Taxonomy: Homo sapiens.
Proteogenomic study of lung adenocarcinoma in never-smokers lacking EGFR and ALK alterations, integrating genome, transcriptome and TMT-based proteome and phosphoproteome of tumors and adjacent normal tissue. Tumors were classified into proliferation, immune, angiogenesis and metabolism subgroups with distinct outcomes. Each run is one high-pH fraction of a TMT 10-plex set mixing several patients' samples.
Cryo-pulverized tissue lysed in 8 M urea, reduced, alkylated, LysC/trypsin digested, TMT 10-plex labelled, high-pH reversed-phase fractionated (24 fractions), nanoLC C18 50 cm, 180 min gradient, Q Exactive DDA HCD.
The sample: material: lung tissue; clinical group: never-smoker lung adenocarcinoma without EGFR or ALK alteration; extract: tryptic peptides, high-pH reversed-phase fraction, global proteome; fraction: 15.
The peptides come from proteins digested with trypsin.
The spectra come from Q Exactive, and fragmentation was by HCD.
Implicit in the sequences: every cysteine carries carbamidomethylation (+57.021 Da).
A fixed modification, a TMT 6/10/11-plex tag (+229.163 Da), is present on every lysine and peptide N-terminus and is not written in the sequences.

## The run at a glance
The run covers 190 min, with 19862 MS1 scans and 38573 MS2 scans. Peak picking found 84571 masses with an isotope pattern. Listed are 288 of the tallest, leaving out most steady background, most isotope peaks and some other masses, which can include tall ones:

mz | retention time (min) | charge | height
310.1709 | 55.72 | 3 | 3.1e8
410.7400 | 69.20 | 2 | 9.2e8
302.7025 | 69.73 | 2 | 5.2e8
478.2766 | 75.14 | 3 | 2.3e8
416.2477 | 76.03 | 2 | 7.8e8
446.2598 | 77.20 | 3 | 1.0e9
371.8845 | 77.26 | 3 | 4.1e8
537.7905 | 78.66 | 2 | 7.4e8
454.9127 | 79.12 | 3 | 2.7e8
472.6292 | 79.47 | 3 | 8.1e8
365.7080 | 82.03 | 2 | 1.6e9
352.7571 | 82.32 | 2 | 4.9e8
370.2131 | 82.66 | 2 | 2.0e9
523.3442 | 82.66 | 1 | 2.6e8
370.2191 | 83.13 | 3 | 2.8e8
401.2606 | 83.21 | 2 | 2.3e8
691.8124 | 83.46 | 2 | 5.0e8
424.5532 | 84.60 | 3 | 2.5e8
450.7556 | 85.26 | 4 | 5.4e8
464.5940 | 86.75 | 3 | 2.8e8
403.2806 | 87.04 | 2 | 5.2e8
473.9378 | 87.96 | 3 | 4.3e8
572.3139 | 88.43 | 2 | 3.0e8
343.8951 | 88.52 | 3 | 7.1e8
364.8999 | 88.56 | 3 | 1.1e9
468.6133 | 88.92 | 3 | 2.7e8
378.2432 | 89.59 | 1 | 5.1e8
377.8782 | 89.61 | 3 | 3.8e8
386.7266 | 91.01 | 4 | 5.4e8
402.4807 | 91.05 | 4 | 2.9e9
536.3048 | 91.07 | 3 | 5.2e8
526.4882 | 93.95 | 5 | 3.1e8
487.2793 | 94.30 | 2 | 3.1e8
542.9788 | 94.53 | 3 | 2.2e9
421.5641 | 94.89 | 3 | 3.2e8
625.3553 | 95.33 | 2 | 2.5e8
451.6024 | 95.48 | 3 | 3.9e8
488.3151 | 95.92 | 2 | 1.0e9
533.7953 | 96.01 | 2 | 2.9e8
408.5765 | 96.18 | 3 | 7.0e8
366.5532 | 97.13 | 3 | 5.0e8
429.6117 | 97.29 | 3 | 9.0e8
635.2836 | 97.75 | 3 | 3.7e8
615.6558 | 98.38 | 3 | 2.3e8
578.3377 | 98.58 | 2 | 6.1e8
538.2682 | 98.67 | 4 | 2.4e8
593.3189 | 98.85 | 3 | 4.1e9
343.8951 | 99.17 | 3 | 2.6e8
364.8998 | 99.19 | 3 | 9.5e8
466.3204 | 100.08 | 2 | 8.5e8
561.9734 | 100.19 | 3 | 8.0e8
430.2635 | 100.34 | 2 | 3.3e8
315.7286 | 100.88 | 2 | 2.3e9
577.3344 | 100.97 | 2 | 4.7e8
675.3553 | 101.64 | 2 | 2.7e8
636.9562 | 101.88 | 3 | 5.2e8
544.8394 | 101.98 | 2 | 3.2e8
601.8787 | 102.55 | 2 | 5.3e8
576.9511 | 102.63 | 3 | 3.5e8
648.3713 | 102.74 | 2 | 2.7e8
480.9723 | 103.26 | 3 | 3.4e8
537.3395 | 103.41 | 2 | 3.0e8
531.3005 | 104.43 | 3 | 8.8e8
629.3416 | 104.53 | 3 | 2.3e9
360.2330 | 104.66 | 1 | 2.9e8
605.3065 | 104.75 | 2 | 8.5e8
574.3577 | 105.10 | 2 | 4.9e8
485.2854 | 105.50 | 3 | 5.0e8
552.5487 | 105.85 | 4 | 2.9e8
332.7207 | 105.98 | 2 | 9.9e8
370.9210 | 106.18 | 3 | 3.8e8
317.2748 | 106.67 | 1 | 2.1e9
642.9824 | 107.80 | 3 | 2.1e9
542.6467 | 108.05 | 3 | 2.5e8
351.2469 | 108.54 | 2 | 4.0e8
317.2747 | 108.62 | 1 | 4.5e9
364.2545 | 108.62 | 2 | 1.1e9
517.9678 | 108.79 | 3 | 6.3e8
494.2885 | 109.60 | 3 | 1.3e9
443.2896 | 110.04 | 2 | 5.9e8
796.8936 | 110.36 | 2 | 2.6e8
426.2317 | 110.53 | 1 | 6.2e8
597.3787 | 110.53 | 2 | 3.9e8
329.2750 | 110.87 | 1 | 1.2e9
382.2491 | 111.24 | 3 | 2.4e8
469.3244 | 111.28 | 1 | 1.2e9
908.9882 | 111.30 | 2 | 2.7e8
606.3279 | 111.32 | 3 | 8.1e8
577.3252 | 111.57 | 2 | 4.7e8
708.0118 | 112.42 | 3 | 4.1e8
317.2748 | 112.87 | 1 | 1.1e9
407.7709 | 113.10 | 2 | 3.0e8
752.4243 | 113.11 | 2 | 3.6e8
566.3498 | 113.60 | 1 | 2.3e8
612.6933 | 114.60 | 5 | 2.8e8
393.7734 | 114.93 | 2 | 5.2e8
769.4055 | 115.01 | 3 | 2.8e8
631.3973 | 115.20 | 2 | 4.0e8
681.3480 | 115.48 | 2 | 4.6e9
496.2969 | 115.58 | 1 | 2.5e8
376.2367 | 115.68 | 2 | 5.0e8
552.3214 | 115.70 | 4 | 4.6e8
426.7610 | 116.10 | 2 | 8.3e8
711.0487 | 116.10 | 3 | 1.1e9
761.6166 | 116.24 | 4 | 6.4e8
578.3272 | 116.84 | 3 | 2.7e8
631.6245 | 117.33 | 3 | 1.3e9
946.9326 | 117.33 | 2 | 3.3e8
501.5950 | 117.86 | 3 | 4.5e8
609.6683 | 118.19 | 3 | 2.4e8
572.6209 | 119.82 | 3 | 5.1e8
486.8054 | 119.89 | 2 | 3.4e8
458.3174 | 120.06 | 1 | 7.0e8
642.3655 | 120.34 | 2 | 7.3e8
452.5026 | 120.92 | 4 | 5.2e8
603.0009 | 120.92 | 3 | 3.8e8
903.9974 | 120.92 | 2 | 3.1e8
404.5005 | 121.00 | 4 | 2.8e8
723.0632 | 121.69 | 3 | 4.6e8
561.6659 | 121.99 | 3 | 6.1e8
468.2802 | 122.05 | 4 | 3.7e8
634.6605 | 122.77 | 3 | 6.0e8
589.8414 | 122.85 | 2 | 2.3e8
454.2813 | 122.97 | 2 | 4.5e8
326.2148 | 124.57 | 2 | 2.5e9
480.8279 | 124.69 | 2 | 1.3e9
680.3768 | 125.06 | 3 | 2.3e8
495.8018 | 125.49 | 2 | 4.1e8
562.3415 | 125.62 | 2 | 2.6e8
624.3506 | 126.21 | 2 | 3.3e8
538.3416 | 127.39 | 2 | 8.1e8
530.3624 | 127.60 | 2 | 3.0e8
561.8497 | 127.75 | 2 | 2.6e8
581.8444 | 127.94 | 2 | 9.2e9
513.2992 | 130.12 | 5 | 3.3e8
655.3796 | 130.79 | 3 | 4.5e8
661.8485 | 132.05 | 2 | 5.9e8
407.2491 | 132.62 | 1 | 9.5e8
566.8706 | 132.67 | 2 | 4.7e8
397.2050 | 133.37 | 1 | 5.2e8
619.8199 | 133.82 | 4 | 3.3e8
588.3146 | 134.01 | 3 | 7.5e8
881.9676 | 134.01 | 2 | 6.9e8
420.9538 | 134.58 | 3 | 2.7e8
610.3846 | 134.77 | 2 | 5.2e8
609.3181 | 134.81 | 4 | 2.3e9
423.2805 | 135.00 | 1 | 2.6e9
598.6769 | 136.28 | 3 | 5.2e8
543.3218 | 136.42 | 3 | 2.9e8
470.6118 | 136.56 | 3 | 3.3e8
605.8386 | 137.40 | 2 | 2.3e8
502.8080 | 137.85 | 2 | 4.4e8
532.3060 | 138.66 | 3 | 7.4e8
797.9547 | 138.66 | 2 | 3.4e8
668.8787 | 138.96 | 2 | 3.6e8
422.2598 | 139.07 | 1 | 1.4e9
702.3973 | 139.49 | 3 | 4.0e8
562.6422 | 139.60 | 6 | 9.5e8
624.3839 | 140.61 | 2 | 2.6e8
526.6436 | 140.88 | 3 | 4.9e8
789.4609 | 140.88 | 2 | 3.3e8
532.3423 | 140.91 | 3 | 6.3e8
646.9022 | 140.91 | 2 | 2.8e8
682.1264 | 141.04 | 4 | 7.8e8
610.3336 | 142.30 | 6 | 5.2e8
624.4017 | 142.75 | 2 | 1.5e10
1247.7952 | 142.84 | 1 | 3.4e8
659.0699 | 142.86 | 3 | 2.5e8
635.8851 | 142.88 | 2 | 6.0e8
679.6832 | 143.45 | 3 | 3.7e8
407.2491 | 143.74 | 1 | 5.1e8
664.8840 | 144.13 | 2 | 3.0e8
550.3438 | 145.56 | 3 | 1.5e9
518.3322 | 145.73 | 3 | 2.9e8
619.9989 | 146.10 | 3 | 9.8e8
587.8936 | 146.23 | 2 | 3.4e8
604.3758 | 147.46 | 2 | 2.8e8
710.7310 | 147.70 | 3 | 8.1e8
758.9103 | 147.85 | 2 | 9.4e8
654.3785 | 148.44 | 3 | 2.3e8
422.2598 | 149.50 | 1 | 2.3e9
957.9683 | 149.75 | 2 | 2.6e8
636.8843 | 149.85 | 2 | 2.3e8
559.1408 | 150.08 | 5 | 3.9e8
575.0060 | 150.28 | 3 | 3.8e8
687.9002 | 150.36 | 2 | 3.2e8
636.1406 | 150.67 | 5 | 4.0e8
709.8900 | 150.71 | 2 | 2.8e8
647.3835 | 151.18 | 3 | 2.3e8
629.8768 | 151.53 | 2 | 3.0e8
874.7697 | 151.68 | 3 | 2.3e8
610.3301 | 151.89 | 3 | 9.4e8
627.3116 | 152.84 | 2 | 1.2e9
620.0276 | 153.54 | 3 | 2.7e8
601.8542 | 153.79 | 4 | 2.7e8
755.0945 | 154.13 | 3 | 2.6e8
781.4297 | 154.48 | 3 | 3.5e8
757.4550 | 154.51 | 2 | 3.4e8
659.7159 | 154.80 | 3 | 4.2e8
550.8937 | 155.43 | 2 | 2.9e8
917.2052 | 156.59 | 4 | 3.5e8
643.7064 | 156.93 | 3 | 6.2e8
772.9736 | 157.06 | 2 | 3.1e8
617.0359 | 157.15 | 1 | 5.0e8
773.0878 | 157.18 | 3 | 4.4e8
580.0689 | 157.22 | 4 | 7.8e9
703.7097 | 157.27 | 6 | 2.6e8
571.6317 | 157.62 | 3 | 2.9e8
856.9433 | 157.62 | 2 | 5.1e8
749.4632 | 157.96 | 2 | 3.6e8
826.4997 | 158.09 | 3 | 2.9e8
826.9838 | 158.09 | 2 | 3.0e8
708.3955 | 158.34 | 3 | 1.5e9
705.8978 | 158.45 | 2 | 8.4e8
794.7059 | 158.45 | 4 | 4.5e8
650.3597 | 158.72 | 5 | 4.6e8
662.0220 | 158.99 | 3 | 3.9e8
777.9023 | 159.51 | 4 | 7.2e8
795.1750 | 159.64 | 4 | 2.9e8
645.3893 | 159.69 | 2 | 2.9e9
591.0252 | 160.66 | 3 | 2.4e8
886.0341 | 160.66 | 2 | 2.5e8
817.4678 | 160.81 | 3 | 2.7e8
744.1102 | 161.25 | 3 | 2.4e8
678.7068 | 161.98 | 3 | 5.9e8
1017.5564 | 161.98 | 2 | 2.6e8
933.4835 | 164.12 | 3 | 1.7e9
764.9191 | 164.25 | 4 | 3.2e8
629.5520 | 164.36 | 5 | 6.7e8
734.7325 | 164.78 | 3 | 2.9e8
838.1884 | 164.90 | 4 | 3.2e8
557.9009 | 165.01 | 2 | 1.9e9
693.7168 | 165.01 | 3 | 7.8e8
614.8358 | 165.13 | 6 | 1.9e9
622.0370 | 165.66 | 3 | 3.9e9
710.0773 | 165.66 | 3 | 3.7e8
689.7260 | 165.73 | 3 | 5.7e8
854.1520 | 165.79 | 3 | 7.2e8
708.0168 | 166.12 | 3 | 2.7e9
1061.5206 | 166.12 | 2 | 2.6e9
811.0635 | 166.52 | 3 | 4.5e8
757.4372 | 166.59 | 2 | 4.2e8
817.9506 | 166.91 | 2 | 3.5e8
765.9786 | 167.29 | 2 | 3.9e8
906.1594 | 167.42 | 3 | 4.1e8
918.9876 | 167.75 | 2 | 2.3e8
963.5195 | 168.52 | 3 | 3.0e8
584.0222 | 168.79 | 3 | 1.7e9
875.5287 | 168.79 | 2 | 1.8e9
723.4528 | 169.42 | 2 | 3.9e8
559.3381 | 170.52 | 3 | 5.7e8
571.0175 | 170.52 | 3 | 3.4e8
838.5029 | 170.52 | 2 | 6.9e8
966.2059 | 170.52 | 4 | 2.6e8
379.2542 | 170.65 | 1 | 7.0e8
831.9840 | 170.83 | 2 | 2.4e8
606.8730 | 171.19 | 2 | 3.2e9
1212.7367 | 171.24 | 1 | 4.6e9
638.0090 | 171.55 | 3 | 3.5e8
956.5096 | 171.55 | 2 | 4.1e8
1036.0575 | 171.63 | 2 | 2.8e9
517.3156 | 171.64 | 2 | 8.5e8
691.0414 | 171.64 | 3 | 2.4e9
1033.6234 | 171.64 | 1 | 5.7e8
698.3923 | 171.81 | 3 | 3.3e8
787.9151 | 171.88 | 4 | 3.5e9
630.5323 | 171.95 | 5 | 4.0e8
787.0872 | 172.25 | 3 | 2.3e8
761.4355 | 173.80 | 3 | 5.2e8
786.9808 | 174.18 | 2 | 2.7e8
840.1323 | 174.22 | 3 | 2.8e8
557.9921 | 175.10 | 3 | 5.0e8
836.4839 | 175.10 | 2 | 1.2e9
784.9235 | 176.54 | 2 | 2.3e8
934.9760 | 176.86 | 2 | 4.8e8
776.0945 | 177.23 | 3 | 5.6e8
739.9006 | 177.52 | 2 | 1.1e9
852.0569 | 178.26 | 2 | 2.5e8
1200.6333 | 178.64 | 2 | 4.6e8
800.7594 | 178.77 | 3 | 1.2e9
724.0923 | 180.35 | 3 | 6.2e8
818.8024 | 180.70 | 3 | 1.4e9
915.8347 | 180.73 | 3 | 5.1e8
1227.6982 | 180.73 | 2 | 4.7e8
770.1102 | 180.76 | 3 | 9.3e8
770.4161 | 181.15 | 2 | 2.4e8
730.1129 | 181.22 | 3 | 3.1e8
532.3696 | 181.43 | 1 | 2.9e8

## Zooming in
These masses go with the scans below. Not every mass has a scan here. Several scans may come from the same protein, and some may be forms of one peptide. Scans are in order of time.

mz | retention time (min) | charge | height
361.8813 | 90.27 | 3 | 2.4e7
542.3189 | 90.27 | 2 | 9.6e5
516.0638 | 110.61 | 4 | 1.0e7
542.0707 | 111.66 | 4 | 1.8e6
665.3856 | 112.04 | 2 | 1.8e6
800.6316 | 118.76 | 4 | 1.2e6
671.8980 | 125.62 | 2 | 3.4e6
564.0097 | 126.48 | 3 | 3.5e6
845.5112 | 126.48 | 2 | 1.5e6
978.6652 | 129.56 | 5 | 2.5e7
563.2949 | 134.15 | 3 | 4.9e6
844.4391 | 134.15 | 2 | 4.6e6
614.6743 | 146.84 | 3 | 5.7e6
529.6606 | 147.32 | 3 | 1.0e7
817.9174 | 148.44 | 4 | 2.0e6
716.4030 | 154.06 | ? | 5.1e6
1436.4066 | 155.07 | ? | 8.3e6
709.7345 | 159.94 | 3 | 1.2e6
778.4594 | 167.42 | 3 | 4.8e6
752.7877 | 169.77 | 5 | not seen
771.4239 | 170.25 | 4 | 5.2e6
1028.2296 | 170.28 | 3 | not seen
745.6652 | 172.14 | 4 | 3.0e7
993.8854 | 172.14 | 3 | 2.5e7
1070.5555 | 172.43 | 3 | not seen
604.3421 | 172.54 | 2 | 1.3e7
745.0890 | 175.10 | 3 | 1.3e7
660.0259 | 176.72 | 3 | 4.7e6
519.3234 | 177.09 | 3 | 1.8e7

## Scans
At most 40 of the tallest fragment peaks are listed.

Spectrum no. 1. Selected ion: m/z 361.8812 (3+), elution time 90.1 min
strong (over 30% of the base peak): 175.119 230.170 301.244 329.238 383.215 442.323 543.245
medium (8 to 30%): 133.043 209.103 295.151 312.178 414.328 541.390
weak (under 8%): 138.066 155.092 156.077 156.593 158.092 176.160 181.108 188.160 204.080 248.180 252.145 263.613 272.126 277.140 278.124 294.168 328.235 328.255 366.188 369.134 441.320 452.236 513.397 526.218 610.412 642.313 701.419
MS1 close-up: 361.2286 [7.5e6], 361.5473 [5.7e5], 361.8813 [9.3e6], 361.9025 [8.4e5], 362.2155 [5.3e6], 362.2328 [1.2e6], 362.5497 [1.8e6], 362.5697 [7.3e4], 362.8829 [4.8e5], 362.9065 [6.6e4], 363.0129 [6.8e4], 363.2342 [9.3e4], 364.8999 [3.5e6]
Fragment matches:
  133.043 imm. C(cam)
  156.593 y2^2
  158.092 y1-NH3
  175.119 y1
  181.108 internal AH-CO
  209.103 internal AH
  230.170 intact tag
  263.613 y4-NH3^2
  272.126 y4^2
  294.168 y2-H2O
  295.151 y2-NH3
  301.244 a1
  312.178 y2
  329.238 b1
  366.188 y3-NH3
  369.134 internal CAH
  383.215 y3
  414.328 a2
  442.323 b2
  513.397 a3
  526.218 y4-NH3
  541.390 b3
  543.245 y4
  642.313 y5
  701.419 b4
Interpretation: VLVCAHR
Reliability: 99%

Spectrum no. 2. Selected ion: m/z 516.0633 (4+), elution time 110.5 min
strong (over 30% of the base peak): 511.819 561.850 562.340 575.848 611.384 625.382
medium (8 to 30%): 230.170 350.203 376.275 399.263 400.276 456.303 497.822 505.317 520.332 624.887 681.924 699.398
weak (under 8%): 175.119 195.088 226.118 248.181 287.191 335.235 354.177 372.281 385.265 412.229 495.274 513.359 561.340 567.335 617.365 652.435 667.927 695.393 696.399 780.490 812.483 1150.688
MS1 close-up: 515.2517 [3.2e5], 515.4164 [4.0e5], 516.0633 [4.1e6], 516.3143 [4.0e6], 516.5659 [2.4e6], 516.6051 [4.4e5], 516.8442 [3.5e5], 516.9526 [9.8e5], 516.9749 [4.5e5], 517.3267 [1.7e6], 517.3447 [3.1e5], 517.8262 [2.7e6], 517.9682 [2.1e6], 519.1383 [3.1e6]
Fragment matches:
  195.088 internal HG
  226.118 internal QP
  230.170 intact tag
  287.191 b1
  335.235 b4^2
  350.203 y4^2
  354.177 internal QPQ
  372.281 a2
  376.275 y1
  399.263 b5^2
  400.276 b2
  505.317 y2
  511.819 b7^2
  513.359 b3
  562.340 y3
  567.335 b8-NH3^2
  575.848 b8^2
  625.382 b9^2
  652.435 b4-NH3
  681.924 b10^2
  699.398 y4
  780.490 b5-NH3
  812.483 y5
  1150.688 b8
Interpretation: GLLRQPQQVIHGEK
Reliability: 99%

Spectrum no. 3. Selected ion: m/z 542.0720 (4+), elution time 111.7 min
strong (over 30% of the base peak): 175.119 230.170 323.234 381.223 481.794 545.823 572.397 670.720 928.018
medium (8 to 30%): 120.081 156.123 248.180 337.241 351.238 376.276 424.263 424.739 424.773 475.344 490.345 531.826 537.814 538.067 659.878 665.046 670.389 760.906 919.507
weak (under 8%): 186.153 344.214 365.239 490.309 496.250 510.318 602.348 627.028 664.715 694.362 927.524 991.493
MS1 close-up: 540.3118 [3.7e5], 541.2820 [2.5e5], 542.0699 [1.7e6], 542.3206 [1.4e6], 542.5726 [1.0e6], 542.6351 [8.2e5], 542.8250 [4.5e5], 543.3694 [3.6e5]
Fragment matches:
  120.081 imm. F
  175.119 y1
  230.170 intact tag
  323.234 y3^2
  344.214 b1
  351.238 b2^2
  424.263 y5^2
  424.773 b3^2
  481.794 b4^2
  537.814 precursor-NH3^4
  538.067 precursor-NH3^4 13C
  545.823 b5^2
  602.348 y8^2
  659.878 b7^2
  760.906 b9^2
Interpretation: NKFNQVESDKLR
Reliability: 99%

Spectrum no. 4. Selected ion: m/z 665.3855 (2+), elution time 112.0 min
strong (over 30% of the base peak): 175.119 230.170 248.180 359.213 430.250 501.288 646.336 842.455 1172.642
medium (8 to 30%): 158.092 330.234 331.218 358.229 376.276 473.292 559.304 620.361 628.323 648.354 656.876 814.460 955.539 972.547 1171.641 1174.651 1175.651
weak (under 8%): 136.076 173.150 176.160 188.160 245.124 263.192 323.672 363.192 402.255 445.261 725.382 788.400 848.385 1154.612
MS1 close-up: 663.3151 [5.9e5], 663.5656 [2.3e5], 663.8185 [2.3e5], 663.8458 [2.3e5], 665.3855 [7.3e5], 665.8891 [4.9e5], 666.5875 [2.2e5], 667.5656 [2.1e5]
Fragment matches:
  158.092 y1-NH3
  175.119 y1
  230.170 intact tag
  245.124 y2-NH3
  330.234 a1
  358.229 b1
  445.261 b2
  559.304 b3
  628.323 b4-H2O
  646.336 b4
  656.876 precursor-NH3^2
  725.382 b5-H2O
  814.460 a6
  842.455 b6
  955.539 b7
  972.547 y9
Interpretation: QSNSPVLLSR
Reliability: 99%

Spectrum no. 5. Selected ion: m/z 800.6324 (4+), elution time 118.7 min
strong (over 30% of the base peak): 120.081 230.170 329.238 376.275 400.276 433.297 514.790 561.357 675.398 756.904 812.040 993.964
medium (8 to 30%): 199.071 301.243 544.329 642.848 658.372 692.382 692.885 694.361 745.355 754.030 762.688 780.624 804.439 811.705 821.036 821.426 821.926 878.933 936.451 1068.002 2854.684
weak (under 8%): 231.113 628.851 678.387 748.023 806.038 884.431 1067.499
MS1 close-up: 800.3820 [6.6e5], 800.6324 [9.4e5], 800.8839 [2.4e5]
Fragment matches:
  120.081 imm. F
  230.170 intact tag
  301.243 a1
  329.238 b1
  376.275 y1
  400.276 b2
  433.297 y2
  514.790 b7^2
  544.329 y3-NH3
  561.357 y3
  642.848 b9^2
  658.372 y4-NH3
  675.398 y4
  692.382 b10^2
  692.885 b10^2 13C
  756.904 b11^2
  804.439 y5
  821.426 b12^2
  821.926 b12^2 13C
  878.933 b13^2
  936.451 b14^2
  993.964 b15^2
  1067.499 b16^2
  1068.002 b16^2 13C
Interpretation: VAPYRPDQQVEEDDDFM[Oxidation]DENQGK
Reliability: 90%

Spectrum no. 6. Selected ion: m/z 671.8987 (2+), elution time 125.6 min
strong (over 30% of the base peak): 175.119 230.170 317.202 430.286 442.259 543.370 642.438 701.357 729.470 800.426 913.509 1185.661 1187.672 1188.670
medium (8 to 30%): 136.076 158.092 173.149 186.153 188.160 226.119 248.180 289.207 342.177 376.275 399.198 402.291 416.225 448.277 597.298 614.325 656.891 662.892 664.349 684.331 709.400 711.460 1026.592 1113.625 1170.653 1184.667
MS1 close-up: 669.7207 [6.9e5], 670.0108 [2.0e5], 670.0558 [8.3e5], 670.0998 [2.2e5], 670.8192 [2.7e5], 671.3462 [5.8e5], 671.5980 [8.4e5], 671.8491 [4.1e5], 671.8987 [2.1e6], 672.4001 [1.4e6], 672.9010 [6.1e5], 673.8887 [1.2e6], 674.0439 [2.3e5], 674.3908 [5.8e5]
Fragment matches:
  158.092 y1-NH3
  175.119 y1
  230.170 intact tag
  289.207 a1
  317.202 b1
  342.177 y3-NH3
  399.198 y4-NH3
  402.291 a2
  416.225 y4
  430.286 b2
  543.370 b3
  597.298 y6-NH3
  614.325 y6
  642.438 b4
  662.892 precursor-H2O^2
  684.331 y7-NH3
  701.357 y7
  711.460 b5-H2O
  729.470 b5
  800.426 y8
  913.509 y9
  1026.592 y10
Interpretation: SILVSPTGPSR
Reliability: 99%

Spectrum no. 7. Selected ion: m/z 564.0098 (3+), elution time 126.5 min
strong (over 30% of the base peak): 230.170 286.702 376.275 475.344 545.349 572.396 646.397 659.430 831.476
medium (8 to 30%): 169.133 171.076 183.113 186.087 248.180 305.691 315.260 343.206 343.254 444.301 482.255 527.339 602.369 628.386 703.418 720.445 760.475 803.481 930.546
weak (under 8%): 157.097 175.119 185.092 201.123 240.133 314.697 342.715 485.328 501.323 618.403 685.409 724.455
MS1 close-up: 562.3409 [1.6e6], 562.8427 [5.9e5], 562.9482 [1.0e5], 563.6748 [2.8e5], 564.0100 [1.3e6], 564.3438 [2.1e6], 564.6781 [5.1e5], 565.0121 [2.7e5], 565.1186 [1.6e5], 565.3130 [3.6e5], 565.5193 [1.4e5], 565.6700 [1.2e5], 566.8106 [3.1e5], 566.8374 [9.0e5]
Fragment matches:
  157.097 internal SP-CO
  183.113 internal VT-H2O
  185.092 internal SP
  186.087 internal GQ
  201.123 internal VT
  230.170 intact tag
  286.702 y3^2
  315.260 a1
  343.254 b1
  376.275 y1
  444.301 b2
  475.344 y2
  527.339 b3-H2O
  545.349 b3
  572.396 y3
  618.403 a4
  628.386 b4-H2O
  646.397 b4
  659.430 y4
  685.409 b5-H2O
  703.418 b5
  760.475 y5
  803.481 a6
  831.476 b6
  930.546 b7
Interpretation: LTTTGQVTSPVK
Reliability: 99%

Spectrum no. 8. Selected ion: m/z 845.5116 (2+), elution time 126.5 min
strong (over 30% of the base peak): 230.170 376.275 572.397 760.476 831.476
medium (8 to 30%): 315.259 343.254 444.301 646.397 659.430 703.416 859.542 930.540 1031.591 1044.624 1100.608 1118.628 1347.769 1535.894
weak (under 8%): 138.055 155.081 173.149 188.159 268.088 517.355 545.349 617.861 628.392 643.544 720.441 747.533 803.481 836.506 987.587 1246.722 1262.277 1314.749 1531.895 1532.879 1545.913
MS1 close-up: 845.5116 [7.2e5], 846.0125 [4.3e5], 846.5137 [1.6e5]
The same neutral mass as scan 7, at another charge and at about the same time. The peaks in common include that scan's b4, b5, b6, b7, y1, y3, y4 and y5.
Fragment matches:
  230.170 intact tag
  315.259 a1
  343.254 b1
  376.275 y1
  444.301 b2
  517.355 a3
  545.349 b3
  572.397 y3
  628.392 b4-H2O
  646.397 b4
  659.430 y4
  703.416 b5
  760.476 y5
  803.481 a6
  831.476 b6
  836.506 precursor-H2O^2
  859.542 y6
  930.540 b7
  1031.591 b8
  1044.624 y8
  1100.608 b9-H2O
  1118.628 b9
  1246.722 y10
  1314.749 b11
  1347.769 y11
Interpretation: LTTTGQVTSPVK
Reliability: 99%

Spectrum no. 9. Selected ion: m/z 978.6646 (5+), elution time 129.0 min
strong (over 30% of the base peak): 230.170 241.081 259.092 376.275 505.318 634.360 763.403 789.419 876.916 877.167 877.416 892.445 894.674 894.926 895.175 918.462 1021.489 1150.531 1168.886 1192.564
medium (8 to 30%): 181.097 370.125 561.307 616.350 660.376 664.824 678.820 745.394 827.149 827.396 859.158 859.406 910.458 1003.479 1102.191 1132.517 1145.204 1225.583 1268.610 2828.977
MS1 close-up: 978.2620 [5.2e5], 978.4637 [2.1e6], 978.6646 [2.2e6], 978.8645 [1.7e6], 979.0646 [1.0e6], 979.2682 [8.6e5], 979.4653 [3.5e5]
Fragment matches: no assignments
Interpretation: unidentified

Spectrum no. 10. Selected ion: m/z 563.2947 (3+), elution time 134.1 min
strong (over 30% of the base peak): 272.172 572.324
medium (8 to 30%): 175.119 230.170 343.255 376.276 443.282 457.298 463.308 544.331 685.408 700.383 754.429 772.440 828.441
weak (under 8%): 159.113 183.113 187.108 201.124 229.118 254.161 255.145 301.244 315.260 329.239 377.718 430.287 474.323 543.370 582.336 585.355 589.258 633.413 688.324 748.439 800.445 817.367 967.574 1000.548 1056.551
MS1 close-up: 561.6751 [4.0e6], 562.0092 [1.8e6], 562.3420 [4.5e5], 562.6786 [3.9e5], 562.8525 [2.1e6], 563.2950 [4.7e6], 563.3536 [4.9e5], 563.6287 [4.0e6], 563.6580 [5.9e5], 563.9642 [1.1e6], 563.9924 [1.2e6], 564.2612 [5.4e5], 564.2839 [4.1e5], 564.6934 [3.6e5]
Fragment matches:
  159.113 internal SV-CO
  175.119 y1
  183.113 internal IS-H2O
  187.108 internal SV
  201.124 internal IS
  229.118 internal VE
  230.170 intact tag
  254.161 y2-H2O
  255.145 y2-NH3
  272.172 y2
  301.244 a1
  329.239 b1
  443.282 b2
  544.331 a3
  572.324 b3
  589.258 y5
  685.408 b4
  688.324 y6
  754.429 b5-H2O
  772.440 b5
  817.367 y7
  1000.548 b7
Interpretation: VNEISVEVDSDPR
Reliability: 99%

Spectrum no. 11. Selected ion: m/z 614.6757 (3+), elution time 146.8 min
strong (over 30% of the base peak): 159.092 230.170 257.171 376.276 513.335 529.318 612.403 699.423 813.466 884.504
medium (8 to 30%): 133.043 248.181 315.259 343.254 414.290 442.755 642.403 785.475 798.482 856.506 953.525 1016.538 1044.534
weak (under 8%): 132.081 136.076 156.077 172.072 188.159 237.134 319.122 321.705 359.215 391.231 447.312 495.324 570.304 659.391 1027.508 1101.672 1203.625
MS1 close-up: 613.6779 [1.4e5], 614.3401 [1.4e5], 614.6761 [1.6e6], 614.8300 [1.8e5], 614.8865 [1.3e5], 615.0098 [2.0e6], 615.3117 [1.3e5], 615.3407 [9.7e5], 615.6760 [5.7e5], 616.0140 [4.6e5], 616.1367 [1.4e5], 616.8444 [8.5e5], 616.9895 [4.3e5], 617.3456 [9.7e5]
Fragment matches:
  133.043 imm. C(cam)
  159.092 imm. W
  172.072 internal GN
  230.170 intact tag
  237.134 internal VH
  257.171 y2^2
  315.259 a1
  343.254 b1
  376.276 y1
  391.231 y4-NH3^2
  414.290 b2
  495.324 y2-H2O
  513.335 y2
  529.318 b3
  612.403 y3
  642.403 b4
  699.423 b5
  785.475 a6
  798.482 y4
  813.466 b6
  856.506 a7
  884.504 b7
  1016.538 a8
  1027.508 b8-NH3
  1044.534 b8
Interpretation: IADLGNACWVHK
Reliability: 99%

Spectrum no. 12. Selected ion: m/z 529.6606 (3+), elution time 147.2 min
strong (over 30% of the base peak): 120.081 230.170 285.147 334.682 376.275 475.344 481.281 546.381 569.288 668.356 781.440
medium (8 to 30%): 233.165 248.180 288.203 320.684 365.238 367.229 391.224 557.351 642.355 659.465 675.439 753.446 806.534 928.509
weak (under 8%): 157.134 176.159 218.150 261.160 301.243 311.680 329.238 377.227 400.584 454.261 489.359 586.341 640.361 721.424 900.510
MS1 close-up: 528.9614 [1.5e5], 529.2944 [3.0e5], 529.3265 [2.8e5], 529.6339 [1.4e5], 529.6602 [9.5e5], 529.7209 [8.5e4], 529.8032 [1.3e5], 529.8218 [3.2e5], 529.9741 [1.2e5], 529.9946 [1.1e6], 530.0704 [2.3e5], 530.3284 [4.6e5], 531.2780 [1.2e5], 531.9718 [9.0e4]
Fragment matches:
  120.081 imm. F
  230.170 intact tag
  233.165 internal LF-CO
  261.160 internal LF
  285.147 b3^2
  334.682 b4^2
  367.229 b1
  376.275 y1
  391.224 b5^2
  454.261 b2
  475.344 y2
  546.381 y3
  569.288 b3
  640.361 a4
  659.465 y4
  668.356 b4
  753.446 a5
  781.440 b5
  806.534 y5
  900.510 a6
  928.509 b6
Interpretation: HSDVLFLAVK
Reliability: 99%

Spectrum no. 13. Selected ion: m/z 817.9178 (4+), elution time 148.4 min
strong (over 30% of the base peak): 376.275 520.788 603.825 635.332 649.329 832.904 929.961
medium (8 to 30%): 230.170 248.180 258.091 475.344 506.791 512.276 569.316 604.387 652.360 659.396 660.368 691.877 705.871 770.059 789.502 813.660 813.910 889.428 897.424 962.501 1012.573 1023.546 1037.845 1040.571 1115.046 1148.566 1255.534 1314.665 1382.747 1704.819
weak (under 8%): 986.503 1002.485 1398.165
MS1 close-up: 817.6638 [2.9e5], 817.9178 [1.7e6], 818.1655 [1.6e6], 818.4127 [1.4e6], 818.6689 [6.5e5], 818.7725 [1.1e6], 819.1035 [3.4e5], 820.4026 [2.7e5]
Fragment matches:
  230.170 intact tag
  258.091 internal PC
  376.275 y1
  475.344 y2
  512.276 b8-NH3^2
  520.788 b8^2
  569.316 b9^2
  604.387 y3
  649.329 b10^2
  652.360 b4-NH3
  705.871 b11^2
  813.660 precursor-NH3^4
  813.910 precursor-NH3^4 13C
  929.961 y13^2
  962.501 y6
  986.503 y14^2
  1012.573 a8
  1023.546 b8-NH3
  1040.571 b8
  1115.046 y16^2
  1148.566 y8
Interpretation: ERPGLGSNPCIPFFYRADENDEVK
Reliability: 90%

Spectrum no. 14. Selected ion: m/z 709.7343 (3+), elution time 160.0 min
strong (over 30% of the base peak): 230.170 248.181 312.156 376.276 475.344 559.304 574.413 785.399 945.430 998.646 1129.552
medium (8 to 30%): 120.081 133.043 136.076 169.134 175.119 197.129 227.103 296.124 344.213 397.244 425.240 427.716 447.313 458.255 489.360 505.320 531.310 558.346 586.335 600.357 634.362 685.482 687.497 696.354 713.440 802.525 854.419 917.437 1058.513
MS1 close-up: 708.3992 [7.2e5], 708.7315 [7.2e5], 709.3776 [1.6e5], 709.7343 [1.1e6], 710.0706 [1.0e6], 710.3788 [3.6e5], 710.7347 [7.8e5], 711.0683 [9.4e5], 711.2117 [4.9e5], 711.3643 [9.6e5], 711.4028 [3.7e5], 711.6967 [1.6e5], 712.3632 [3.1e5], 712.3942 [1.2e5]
Fragment matches:
  133.043 imm. C(cam)
  169.134 internal PV-CO
  197.129 internal PV
  227.103 internal PE
  230.170 intact tag
  312.156 internal PVD
  344.213 b1
  376.276 y1
  425.240 internal PVDL
  458.255 b2
  475.344 y2
  531.310 a3
  559.304 b3
  574.413 y3
  687.497 y4
  785.399 b5
  802.525 y5
  917.437 a6
  945.430 b6
  998.646 y7
  1058.513 b7
  1129.552 b8
Interpretation: NNTPECLAPVDLVVK
Reliability: 99%

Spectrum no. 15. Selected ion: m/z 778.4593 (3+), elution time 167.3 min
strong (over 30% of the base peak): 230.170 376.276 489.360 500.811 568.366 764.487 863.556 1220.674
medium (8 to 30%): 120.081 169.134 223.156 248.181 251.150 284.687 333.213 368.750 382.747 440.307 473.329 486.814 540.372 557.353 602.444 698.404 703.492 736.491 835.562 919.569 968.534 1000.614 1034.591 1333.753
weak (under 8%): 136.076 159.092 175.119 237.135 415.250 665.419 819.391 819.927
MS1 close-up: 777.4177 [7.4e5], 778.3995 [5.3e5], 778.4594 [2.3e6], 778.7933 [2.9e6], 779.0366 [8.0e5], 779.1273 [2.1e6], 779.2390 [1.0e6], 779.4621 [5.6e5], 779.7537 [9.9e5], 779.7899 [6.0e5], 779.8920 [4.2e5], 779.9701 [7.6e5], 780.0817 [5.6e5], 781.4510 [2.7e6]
Fragment matches:
  159.092 imm. W
  223.156 internal HI-CO
  230.170 intact tag
  237.135 internal VH
  251.150 internal HI
  376.276 y1
  440.307 b2
  489.360 y2
  500.811 b7^2
  540.372 a3
  557.353 b8^2
  568.366 b3
  602.444 y3
  665.419 b4
  703.492 y4
  736.491 a5
  764.487 b5
  835.562 a6
  863.556 b6
  919.569 y6
  1000.614 b7
  1034.591 y7
  1220.674 y8
  1333.753 y9
Interpretation: PLQPVVHIWDSETLLK
Reliability: 99%

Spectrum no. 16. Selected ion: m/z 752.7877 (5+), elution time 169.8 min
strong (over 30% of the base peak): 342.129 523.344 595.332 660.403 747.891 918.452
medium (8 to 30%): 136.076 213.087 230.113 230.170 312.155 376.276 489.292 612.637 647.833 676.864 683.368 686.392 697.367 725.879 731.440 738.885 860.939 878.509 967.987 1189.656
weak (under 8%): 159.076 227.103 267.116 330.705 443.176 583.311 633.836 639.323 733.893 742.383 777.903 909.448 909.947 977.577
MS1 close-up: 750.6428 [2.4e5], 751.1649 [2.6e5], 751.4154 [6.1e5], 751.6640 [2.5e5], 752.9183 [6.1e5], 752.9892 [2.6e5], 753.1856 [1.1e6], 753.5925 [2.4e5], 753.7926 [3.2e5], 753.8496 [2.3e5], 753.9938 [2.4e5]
Fragment matches:
  136.076 imm. Y
  159.076 internal SA
  213.087 internal PD
  227.103 internal PE
  230.113 internal SAA
  230.170 intact tag
  312.155 internal PDV
  330.705 y3^2
  342.129 internal PED
  376.276 y1
  443.176 internal TPED
  489.292 y6^2
  523.344 y2
  583.311 b8^2
  595.332 y8^2
  612.637 b14^3
  639.323 b9-NH3^2
  647.833 b9^2
  660.403 y3
  676.864 y9^2
  686.392 b4
  697.367 b10^2
  731.440 y4
  738.885 b11-H2O^2
  742.383 y10^2
  747.891 b11^2
  777.903 y11^2
  860.939 b13^2
  878.509 y5
  909.448 b14-H2O^2
  909.947 b14-NH3^2
  918.452 b14^2
  967.987 b15^2
  977.577 y6
  1189.656 y8
Interpretation: ELVDRHGEEVTPEDVLSAAMYPDVFAHFK
Reliability: 99%

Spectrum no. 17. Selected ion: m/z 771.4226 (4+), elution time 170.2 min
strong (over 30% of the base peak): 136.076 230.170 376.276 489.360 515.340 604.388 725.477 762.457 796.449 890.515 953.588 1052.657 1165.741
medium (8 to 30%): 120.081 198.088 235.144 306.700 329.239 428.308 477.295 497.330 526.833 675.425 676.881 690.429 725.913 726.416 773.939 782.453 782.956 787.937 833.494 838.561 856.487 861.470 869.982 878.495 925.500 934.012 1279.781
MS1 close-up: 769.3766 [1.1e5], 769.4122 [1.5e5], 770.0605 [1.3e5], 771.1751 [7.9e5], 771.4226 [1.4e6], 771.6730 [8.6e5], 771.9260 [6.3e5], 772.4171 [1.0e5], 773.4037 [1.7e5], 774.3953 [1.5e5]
Fragment matches:
  120.081 imm. F
  136.076 imm. Y
  230.170 intact tag
  329.239 b1
  376.276 y1
  428.308 b2
  489.360 y2
  497.330 b3-H2O
  515.340 b3
  604.388 y3
  675.425 y4
  725.477 b5
  762.457 y5
  833.494 y6
  838.561 b6
  890.515 y7
  953.588 b7
  1052.657 b8
  1165.741 b9
  1279.781 b10
Interpretation: VVSPIIDVINM[Oxidation]DNFQYVGASADLK
Reliability: 90%

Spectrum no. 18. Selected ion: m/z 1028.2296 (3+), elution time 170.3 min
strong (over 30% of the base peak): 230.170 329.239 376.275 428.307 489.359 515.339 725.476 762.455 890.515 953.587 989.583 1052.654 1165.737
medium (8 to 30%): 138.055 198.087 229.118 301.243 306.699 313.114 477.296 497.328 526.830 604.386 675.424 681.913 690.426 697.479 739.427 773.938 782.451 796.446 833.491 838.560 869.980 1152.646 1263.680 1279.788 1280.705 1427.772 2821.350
Same neutral mass as scan 17, in a different charge state and at about the same time. The peaks in common include scan 17's b10, y1, y2, y3, y4, y5, y6 and y7.
Fragment matches:
  229.118 internal ID
  230.170 intact tag
  301.243 a1
  329.239 b1
  376.275 y1
  428.307 b2
  489.359 y2
  497.328 b3-H2O
  515.339 b3
  604.386 y3
  675.424 y4
  697.479 a5
  725.476 b5
  762.455 y5
  833.491 y6
  838.560 b6
  890.515 y7
  953.587 b7
  989.583 y8
  1052.654 b8
  1152.646 y9
  1165.737 b9
  1263.680 y10-NH3
  1279.788 b10
  1280.705 y10
  1427.772 y11
Interpretation: VVSPIIDVINM[Oxidation]DNFQYVGASADLK
Reliability: 90%

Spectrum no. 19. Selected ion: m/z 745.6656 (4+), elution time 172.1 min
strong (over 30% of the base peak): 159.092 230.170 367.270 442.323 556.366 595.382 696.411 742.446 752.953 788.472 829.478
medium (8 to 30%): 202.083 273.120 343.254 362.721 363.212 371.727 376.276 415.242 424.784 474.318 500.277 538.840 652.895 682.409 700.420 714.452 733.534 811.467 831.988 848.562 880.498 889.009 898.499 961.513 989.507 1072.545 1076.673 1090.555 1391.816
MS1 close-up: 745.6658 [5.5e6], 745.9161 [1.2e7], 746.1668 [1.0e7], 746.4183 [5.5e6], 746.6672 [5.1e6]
Fragment matches:
  159.092 imm. W
  202.083 internal NS
  230.170 intact tag
  273.120 internal NSA
  343.254 b1
  367.270 y2^2
  376.276 y1
  424.784 y3^2
  442.323 b2
  474.318 y4^2
  538.840 y5^2
  556.366 b3
  595.382 y6^2
  652.895 y7^2
  696.411 y8^2
  714.452 a4
  733.534 y2
  742.446 b4
  752.953 y9^2
  788.472 y10^2
  811.467 b5-H2O
  829.478 b5
  831.988 y11^2
  848.562 y3
  880.498 y12-NH3^2
  889.009 y12^2
  961.513 a6
  989.507 b6
  1072.545 b7-H2O
  1076.673 y5
  1090.555 b7
  1391.816 y8
Interpretation: LVNWSCTLNSAISDIEVDKK
Reliability: 99%

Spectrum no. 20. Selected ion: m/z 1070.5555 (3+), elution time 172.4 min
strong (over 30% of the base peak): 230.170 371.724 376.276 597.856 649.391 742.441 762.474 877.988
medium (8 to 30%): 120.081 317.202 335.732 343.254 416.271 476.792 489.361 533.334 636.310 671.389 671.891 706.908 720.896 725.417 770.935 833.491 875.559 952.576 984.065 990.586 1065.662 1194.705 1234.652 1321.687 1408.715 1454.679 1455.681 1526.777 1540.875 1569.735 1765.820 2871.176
Fragment matches:
  120.081 imm. F
  230.170 intact tag
  371.724 b4^2
  376.276 y1
  476.792 b6^2
  489.361 y2
  533.334 b7^2
  597.856 b8^2
  649.391 y3
  671.389 b9^2
  671.891 b9^2 13C
  706.908 b10^2
  725.417 b4-NH3
  742.441 b4
  762.474 y4
  770.935 b11^2
  875.559 y5
  952.576 b6
  990.586 y6
  1065.662 b7
  1194.705 b8
  1234.652 y8
  1321.687 y9
  1408.715 y10
  1540.875 b11
Interpretation: RIQDPLIEFAQVCSSDEDILCLK selected as M+2
Reliability: 90%

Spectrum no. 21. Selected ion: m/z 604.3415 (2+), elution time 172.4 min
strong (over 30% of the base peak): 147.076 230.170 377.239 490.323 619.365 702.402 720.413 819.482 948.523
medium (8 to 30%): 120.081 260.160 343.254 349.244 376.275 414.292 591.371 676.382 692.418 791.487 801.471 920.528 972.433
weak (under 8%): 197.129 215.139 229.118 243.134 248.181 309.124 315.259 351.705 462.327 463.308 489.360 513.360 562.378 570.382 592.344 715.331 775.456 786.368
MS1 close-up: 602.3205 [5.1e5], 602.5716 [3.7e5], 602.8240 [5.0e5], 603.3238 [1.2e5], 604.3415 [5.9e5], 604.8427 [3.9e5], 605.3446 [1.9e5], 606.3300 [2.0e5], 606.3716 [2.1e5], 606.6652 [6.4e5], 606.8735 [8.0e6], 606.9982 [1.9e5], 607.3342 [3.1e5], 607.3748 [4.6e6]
Fragment matches:
  120.081 imm. F
  147.076 y1
  229.118 internal VE
  230.170 intact tag
  243.134 y2-NH3
  260.160 y2
  349.244 a1
  377.239 b1
  462.327 a2
  490.323 b2
  591.371 a3
  619.365 b3
  692.418 a4
  702.402 b4-H2O
  720.413 b4
  791.487 a5
  801.471 b5-H2O
  819.482 b5
  920.528 a6
  948.523 b6
Interpretation: FLETVELQ
Reliability: 99%

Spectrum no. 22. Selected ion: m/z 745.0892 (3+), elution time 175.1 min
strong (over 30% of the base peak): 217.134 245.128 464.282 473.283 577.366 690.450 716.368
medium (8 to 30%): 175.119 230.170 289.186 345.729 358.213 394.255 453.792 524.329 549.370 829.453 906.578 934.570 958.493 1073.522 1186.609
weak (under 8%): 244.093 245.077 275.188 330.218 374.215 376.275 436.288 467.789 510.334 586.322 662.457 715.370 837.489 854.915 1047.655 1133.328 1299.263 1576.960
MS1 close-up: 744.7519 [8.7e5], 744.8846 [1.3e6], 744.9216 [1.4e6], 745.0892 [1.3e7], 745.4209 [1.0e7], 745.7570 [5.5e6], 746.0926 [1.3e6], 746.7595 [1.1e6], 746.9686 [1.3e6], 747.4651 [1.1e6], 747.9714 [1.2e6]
Fragment matches:
  175.119 y1
  217.134 internal PF-CO
  230.170 intact tag
  244.093 internal GAD
  245.077 internal DE
  245.128 internal PF
  289.186 b3^2
  345.729 b4^2
  358.213 internal IPF
  374.215 y3
  394.255 b5^2
  436.288 a2
  464.282 b2
  467.789 b6^2
  473.283 y4
  524.329 b7^2
  549.370 a3
  577.366 b3
  586.322 internal PFILD
  662.457 a4
  690.450 b4
  715.370 y13-NH3^2
  716.368 y7
  829.453 y8
  906.578 a6
  934.570 b6
  958.493 y9
  1047.655 b7
  1073.522 y10
  1186.609 y11
Interpretation: PHIIPFILDEIGADVQAR
Reliability: 99%

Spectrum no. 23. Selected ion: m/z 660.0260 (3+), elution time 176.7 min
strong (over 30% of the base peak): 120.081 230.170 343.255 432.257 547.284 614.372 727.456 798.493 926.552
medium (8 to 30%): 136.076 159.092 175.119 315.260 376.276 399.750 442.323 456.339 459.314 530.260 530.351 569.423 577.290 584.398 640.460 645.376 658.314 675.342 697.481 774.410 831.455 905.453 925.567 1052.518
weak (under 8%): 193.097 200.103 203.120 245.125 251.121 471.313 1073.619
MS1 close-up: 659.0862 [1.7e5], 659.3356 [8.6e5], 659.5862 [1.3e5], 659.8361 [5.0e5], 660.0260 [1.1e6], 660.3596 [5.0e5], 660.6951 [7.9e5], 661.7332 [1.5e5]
Fragment matches:
  120.081 imm. F
  175.119 y1
  200.103 internal AQ
  230.170 intact tag
  245.125 y2-NH3
  315.260 a1
  343.255 b1
  432.257 y4
  442.323 b2
  530.260 y5-NH3
  547.284 y5
  614.372 b4
  658.314 y6-NH3
  675.342 y6
  727.456 b5
  774.410 y7
  798.493 b6
  905.453 y8
  926.552 b7
  1052.518 y9
  1073.619 b8
Interpretation: IVGDLAQFMVQN[Deamidated]GLSR
Reliability: 99%

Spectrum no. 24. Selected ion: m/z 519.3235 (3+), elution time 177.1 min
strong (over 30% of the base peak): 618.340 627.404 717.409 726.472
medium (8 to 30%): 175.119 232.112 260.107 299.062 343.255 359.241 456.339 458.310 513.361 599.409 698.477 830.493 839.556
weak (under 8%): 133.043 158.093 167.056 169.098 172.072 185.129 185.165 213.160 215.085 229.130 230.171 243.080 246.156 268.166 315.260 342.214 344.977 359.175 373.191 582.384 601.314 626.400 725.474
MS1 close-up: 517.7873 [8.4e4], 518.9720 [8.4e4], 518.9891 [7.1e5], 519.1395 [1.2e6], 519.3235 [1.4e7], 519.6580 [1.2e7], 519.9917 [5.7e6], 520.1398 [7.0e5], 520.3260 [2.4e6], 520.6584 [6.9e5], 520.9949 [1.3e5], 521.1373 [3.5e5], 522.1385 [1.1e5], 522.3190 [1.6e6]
Fragment matches:
  133.043 imm. C(cam)
  158.093 y1-NH3
  172.072 internal GN
  175.119 y1
  185.129 internal LA
  185.165 internal VL-CO
  213.160 internal VL
  229.130 y2-NH3
  230.171 intact tag
  232.112 internal VC-CO
  246.156 y2
  260.107 internal VC
  315.260 a1
  342.214 y3-NH3
  343.255 b1
  359.175 internal VCV
  359.241 y3
  373.191 internal LVC
  456.339 b2
  458.310 y4
  513.361 b3
  599.409 a4
  601.314 y5-NH3
  618.340 y5
  627.404 b4
  698.477 a5
  717.409 y6
  726.472 b5
  830.493 y7
  839.556 b6
Interpretation: LLGNVLVCVLAR
Reliability: 99%

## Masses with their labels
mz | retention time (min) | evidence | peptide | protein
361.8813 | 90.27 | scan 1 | VLVCAHR | ITGA3
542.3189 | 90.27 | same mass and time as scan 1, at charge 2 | VLVCAHR | ITGA3
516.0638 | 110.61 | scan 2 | GLLRQPQQVIHGEK | ITGA3
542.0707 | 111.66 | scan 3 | NKFNQVESDKLR | GALNT2
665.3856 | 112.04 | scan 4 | QSNSPVLLSR | HMCES
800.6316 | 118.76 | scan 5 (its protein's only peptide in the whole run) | VAPYRPDQQVEEDDDFM[Oxidation]DENQGK | SUPT6H (rests on one peptide)
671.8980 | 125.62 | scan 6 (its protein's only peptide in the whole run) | SILVSPTGPSR | RRP1B (rests on one peptide)
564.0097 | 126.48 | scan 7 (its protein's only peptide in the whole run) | LTTTGQVTSPVK | LIG3 (rests on one peptide)
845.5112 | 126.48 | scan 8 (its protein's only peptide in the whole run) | LTTTGQVTSPVK | LIG3 (rests on one peptide)
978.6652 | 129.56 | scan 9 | unlabelled | -
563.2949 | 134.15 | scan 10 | VNEISVEVDSDPR | CAD
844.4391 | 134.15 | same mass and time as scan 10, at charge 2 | VNEISVEVDSDPR | CAD
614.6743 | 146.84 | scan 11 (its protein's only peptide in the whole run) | IADLGNACWVHK | SRPK2 (or a close relative) (rests on one peptide)
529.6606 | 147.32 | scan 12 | HSDVLFLAVK | PYCR2 (or a close relative)
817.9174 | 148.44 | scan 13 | ERPGLGSNPCIPFFYRADENDEVK | GOLGA2
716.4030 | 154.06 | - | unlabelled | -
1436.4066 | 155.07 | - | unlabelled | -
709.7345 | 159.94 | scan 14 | NNTPECLAPVDLVVK | HMCES
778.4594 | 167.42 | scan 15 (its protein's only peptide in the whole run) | PLQPVVHIWDSETLLK | EML3 (rests on one peptide)
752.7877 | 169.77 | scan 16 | ELVDRHGEEVTPEDVLSAAMYPDVFAHFK | PC
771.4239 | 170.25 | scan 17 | VVSPIIDVINM[Oxidation]DNFQYVGASADLK | GALNT2
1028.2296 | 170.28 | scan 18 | VVSPIIDVINM[Oxidation]DNFQYVGASADLK | GALNT2
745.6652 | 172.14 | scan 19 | LVNWSCTLNSAISDIEVDKK | VARS1
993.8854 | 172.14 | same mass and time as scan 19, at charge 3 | LVNWSCTLNSAISDIEVDKK | VARS1
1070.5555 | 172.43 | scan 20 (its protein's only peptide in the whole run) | RIQDPLIEFAQVCSSDEDILCLK selected as M+2 | SUPT6H (rests on one peptide)
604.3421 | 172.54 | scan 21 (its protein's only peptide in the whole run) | FLETVELQ | RPL10A (rests on one peptide)
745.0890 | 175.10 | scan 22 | PHIIPFILDEIGADVQAR | PYCR2
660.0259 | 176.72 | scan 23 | IVGDLAQFMVQN[Deamidated]GLSR | PC
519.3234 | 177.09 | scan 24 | LLGNVLVCVLAR | HBD (or a close relative)

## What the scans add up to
- Scans 1 and 2: 2 peptides of Integrin alpha-3 (ITGA3, P26006). These scans cover residues 137-143 and 408-421 of its 1051 residues.
- Scans 3, 17 and 18: 2 peptides of Polypeptide N-acetylgalactosaminyltransferase 2 (GALNT2, Q10471). These scans cover residues 102-113 and 248-271 of its 571 residues.
- Scans 4 and 14: 2 peptides of Abasic site processing protein HMCES (HMCES, Q96FZ2). These scans cover residues 47-56 and 261-275 of its 354 residues.
- Scans 5 and 20: 2 peptides of Transcription elongation factor SPT6 (SUPT6H, Q7KZ85). These scans cover residues 755-777 and 919-941 of its 1726 residues.
- Scans 12 and 22: 2 peptides of Pyrroline-5-carboxylate reductase 2 (PYCR2, Q96C36). These scans cover residues 62-89 of its 320 residues. 1 of the peptides could also come from a close relative.
- Scans 16 and 23: 2 peptides of Pyruvate carboxylase, mitochondrial (PC, P11498). These scans cover residues 913-928 and 993-1021 of its 1178 residues.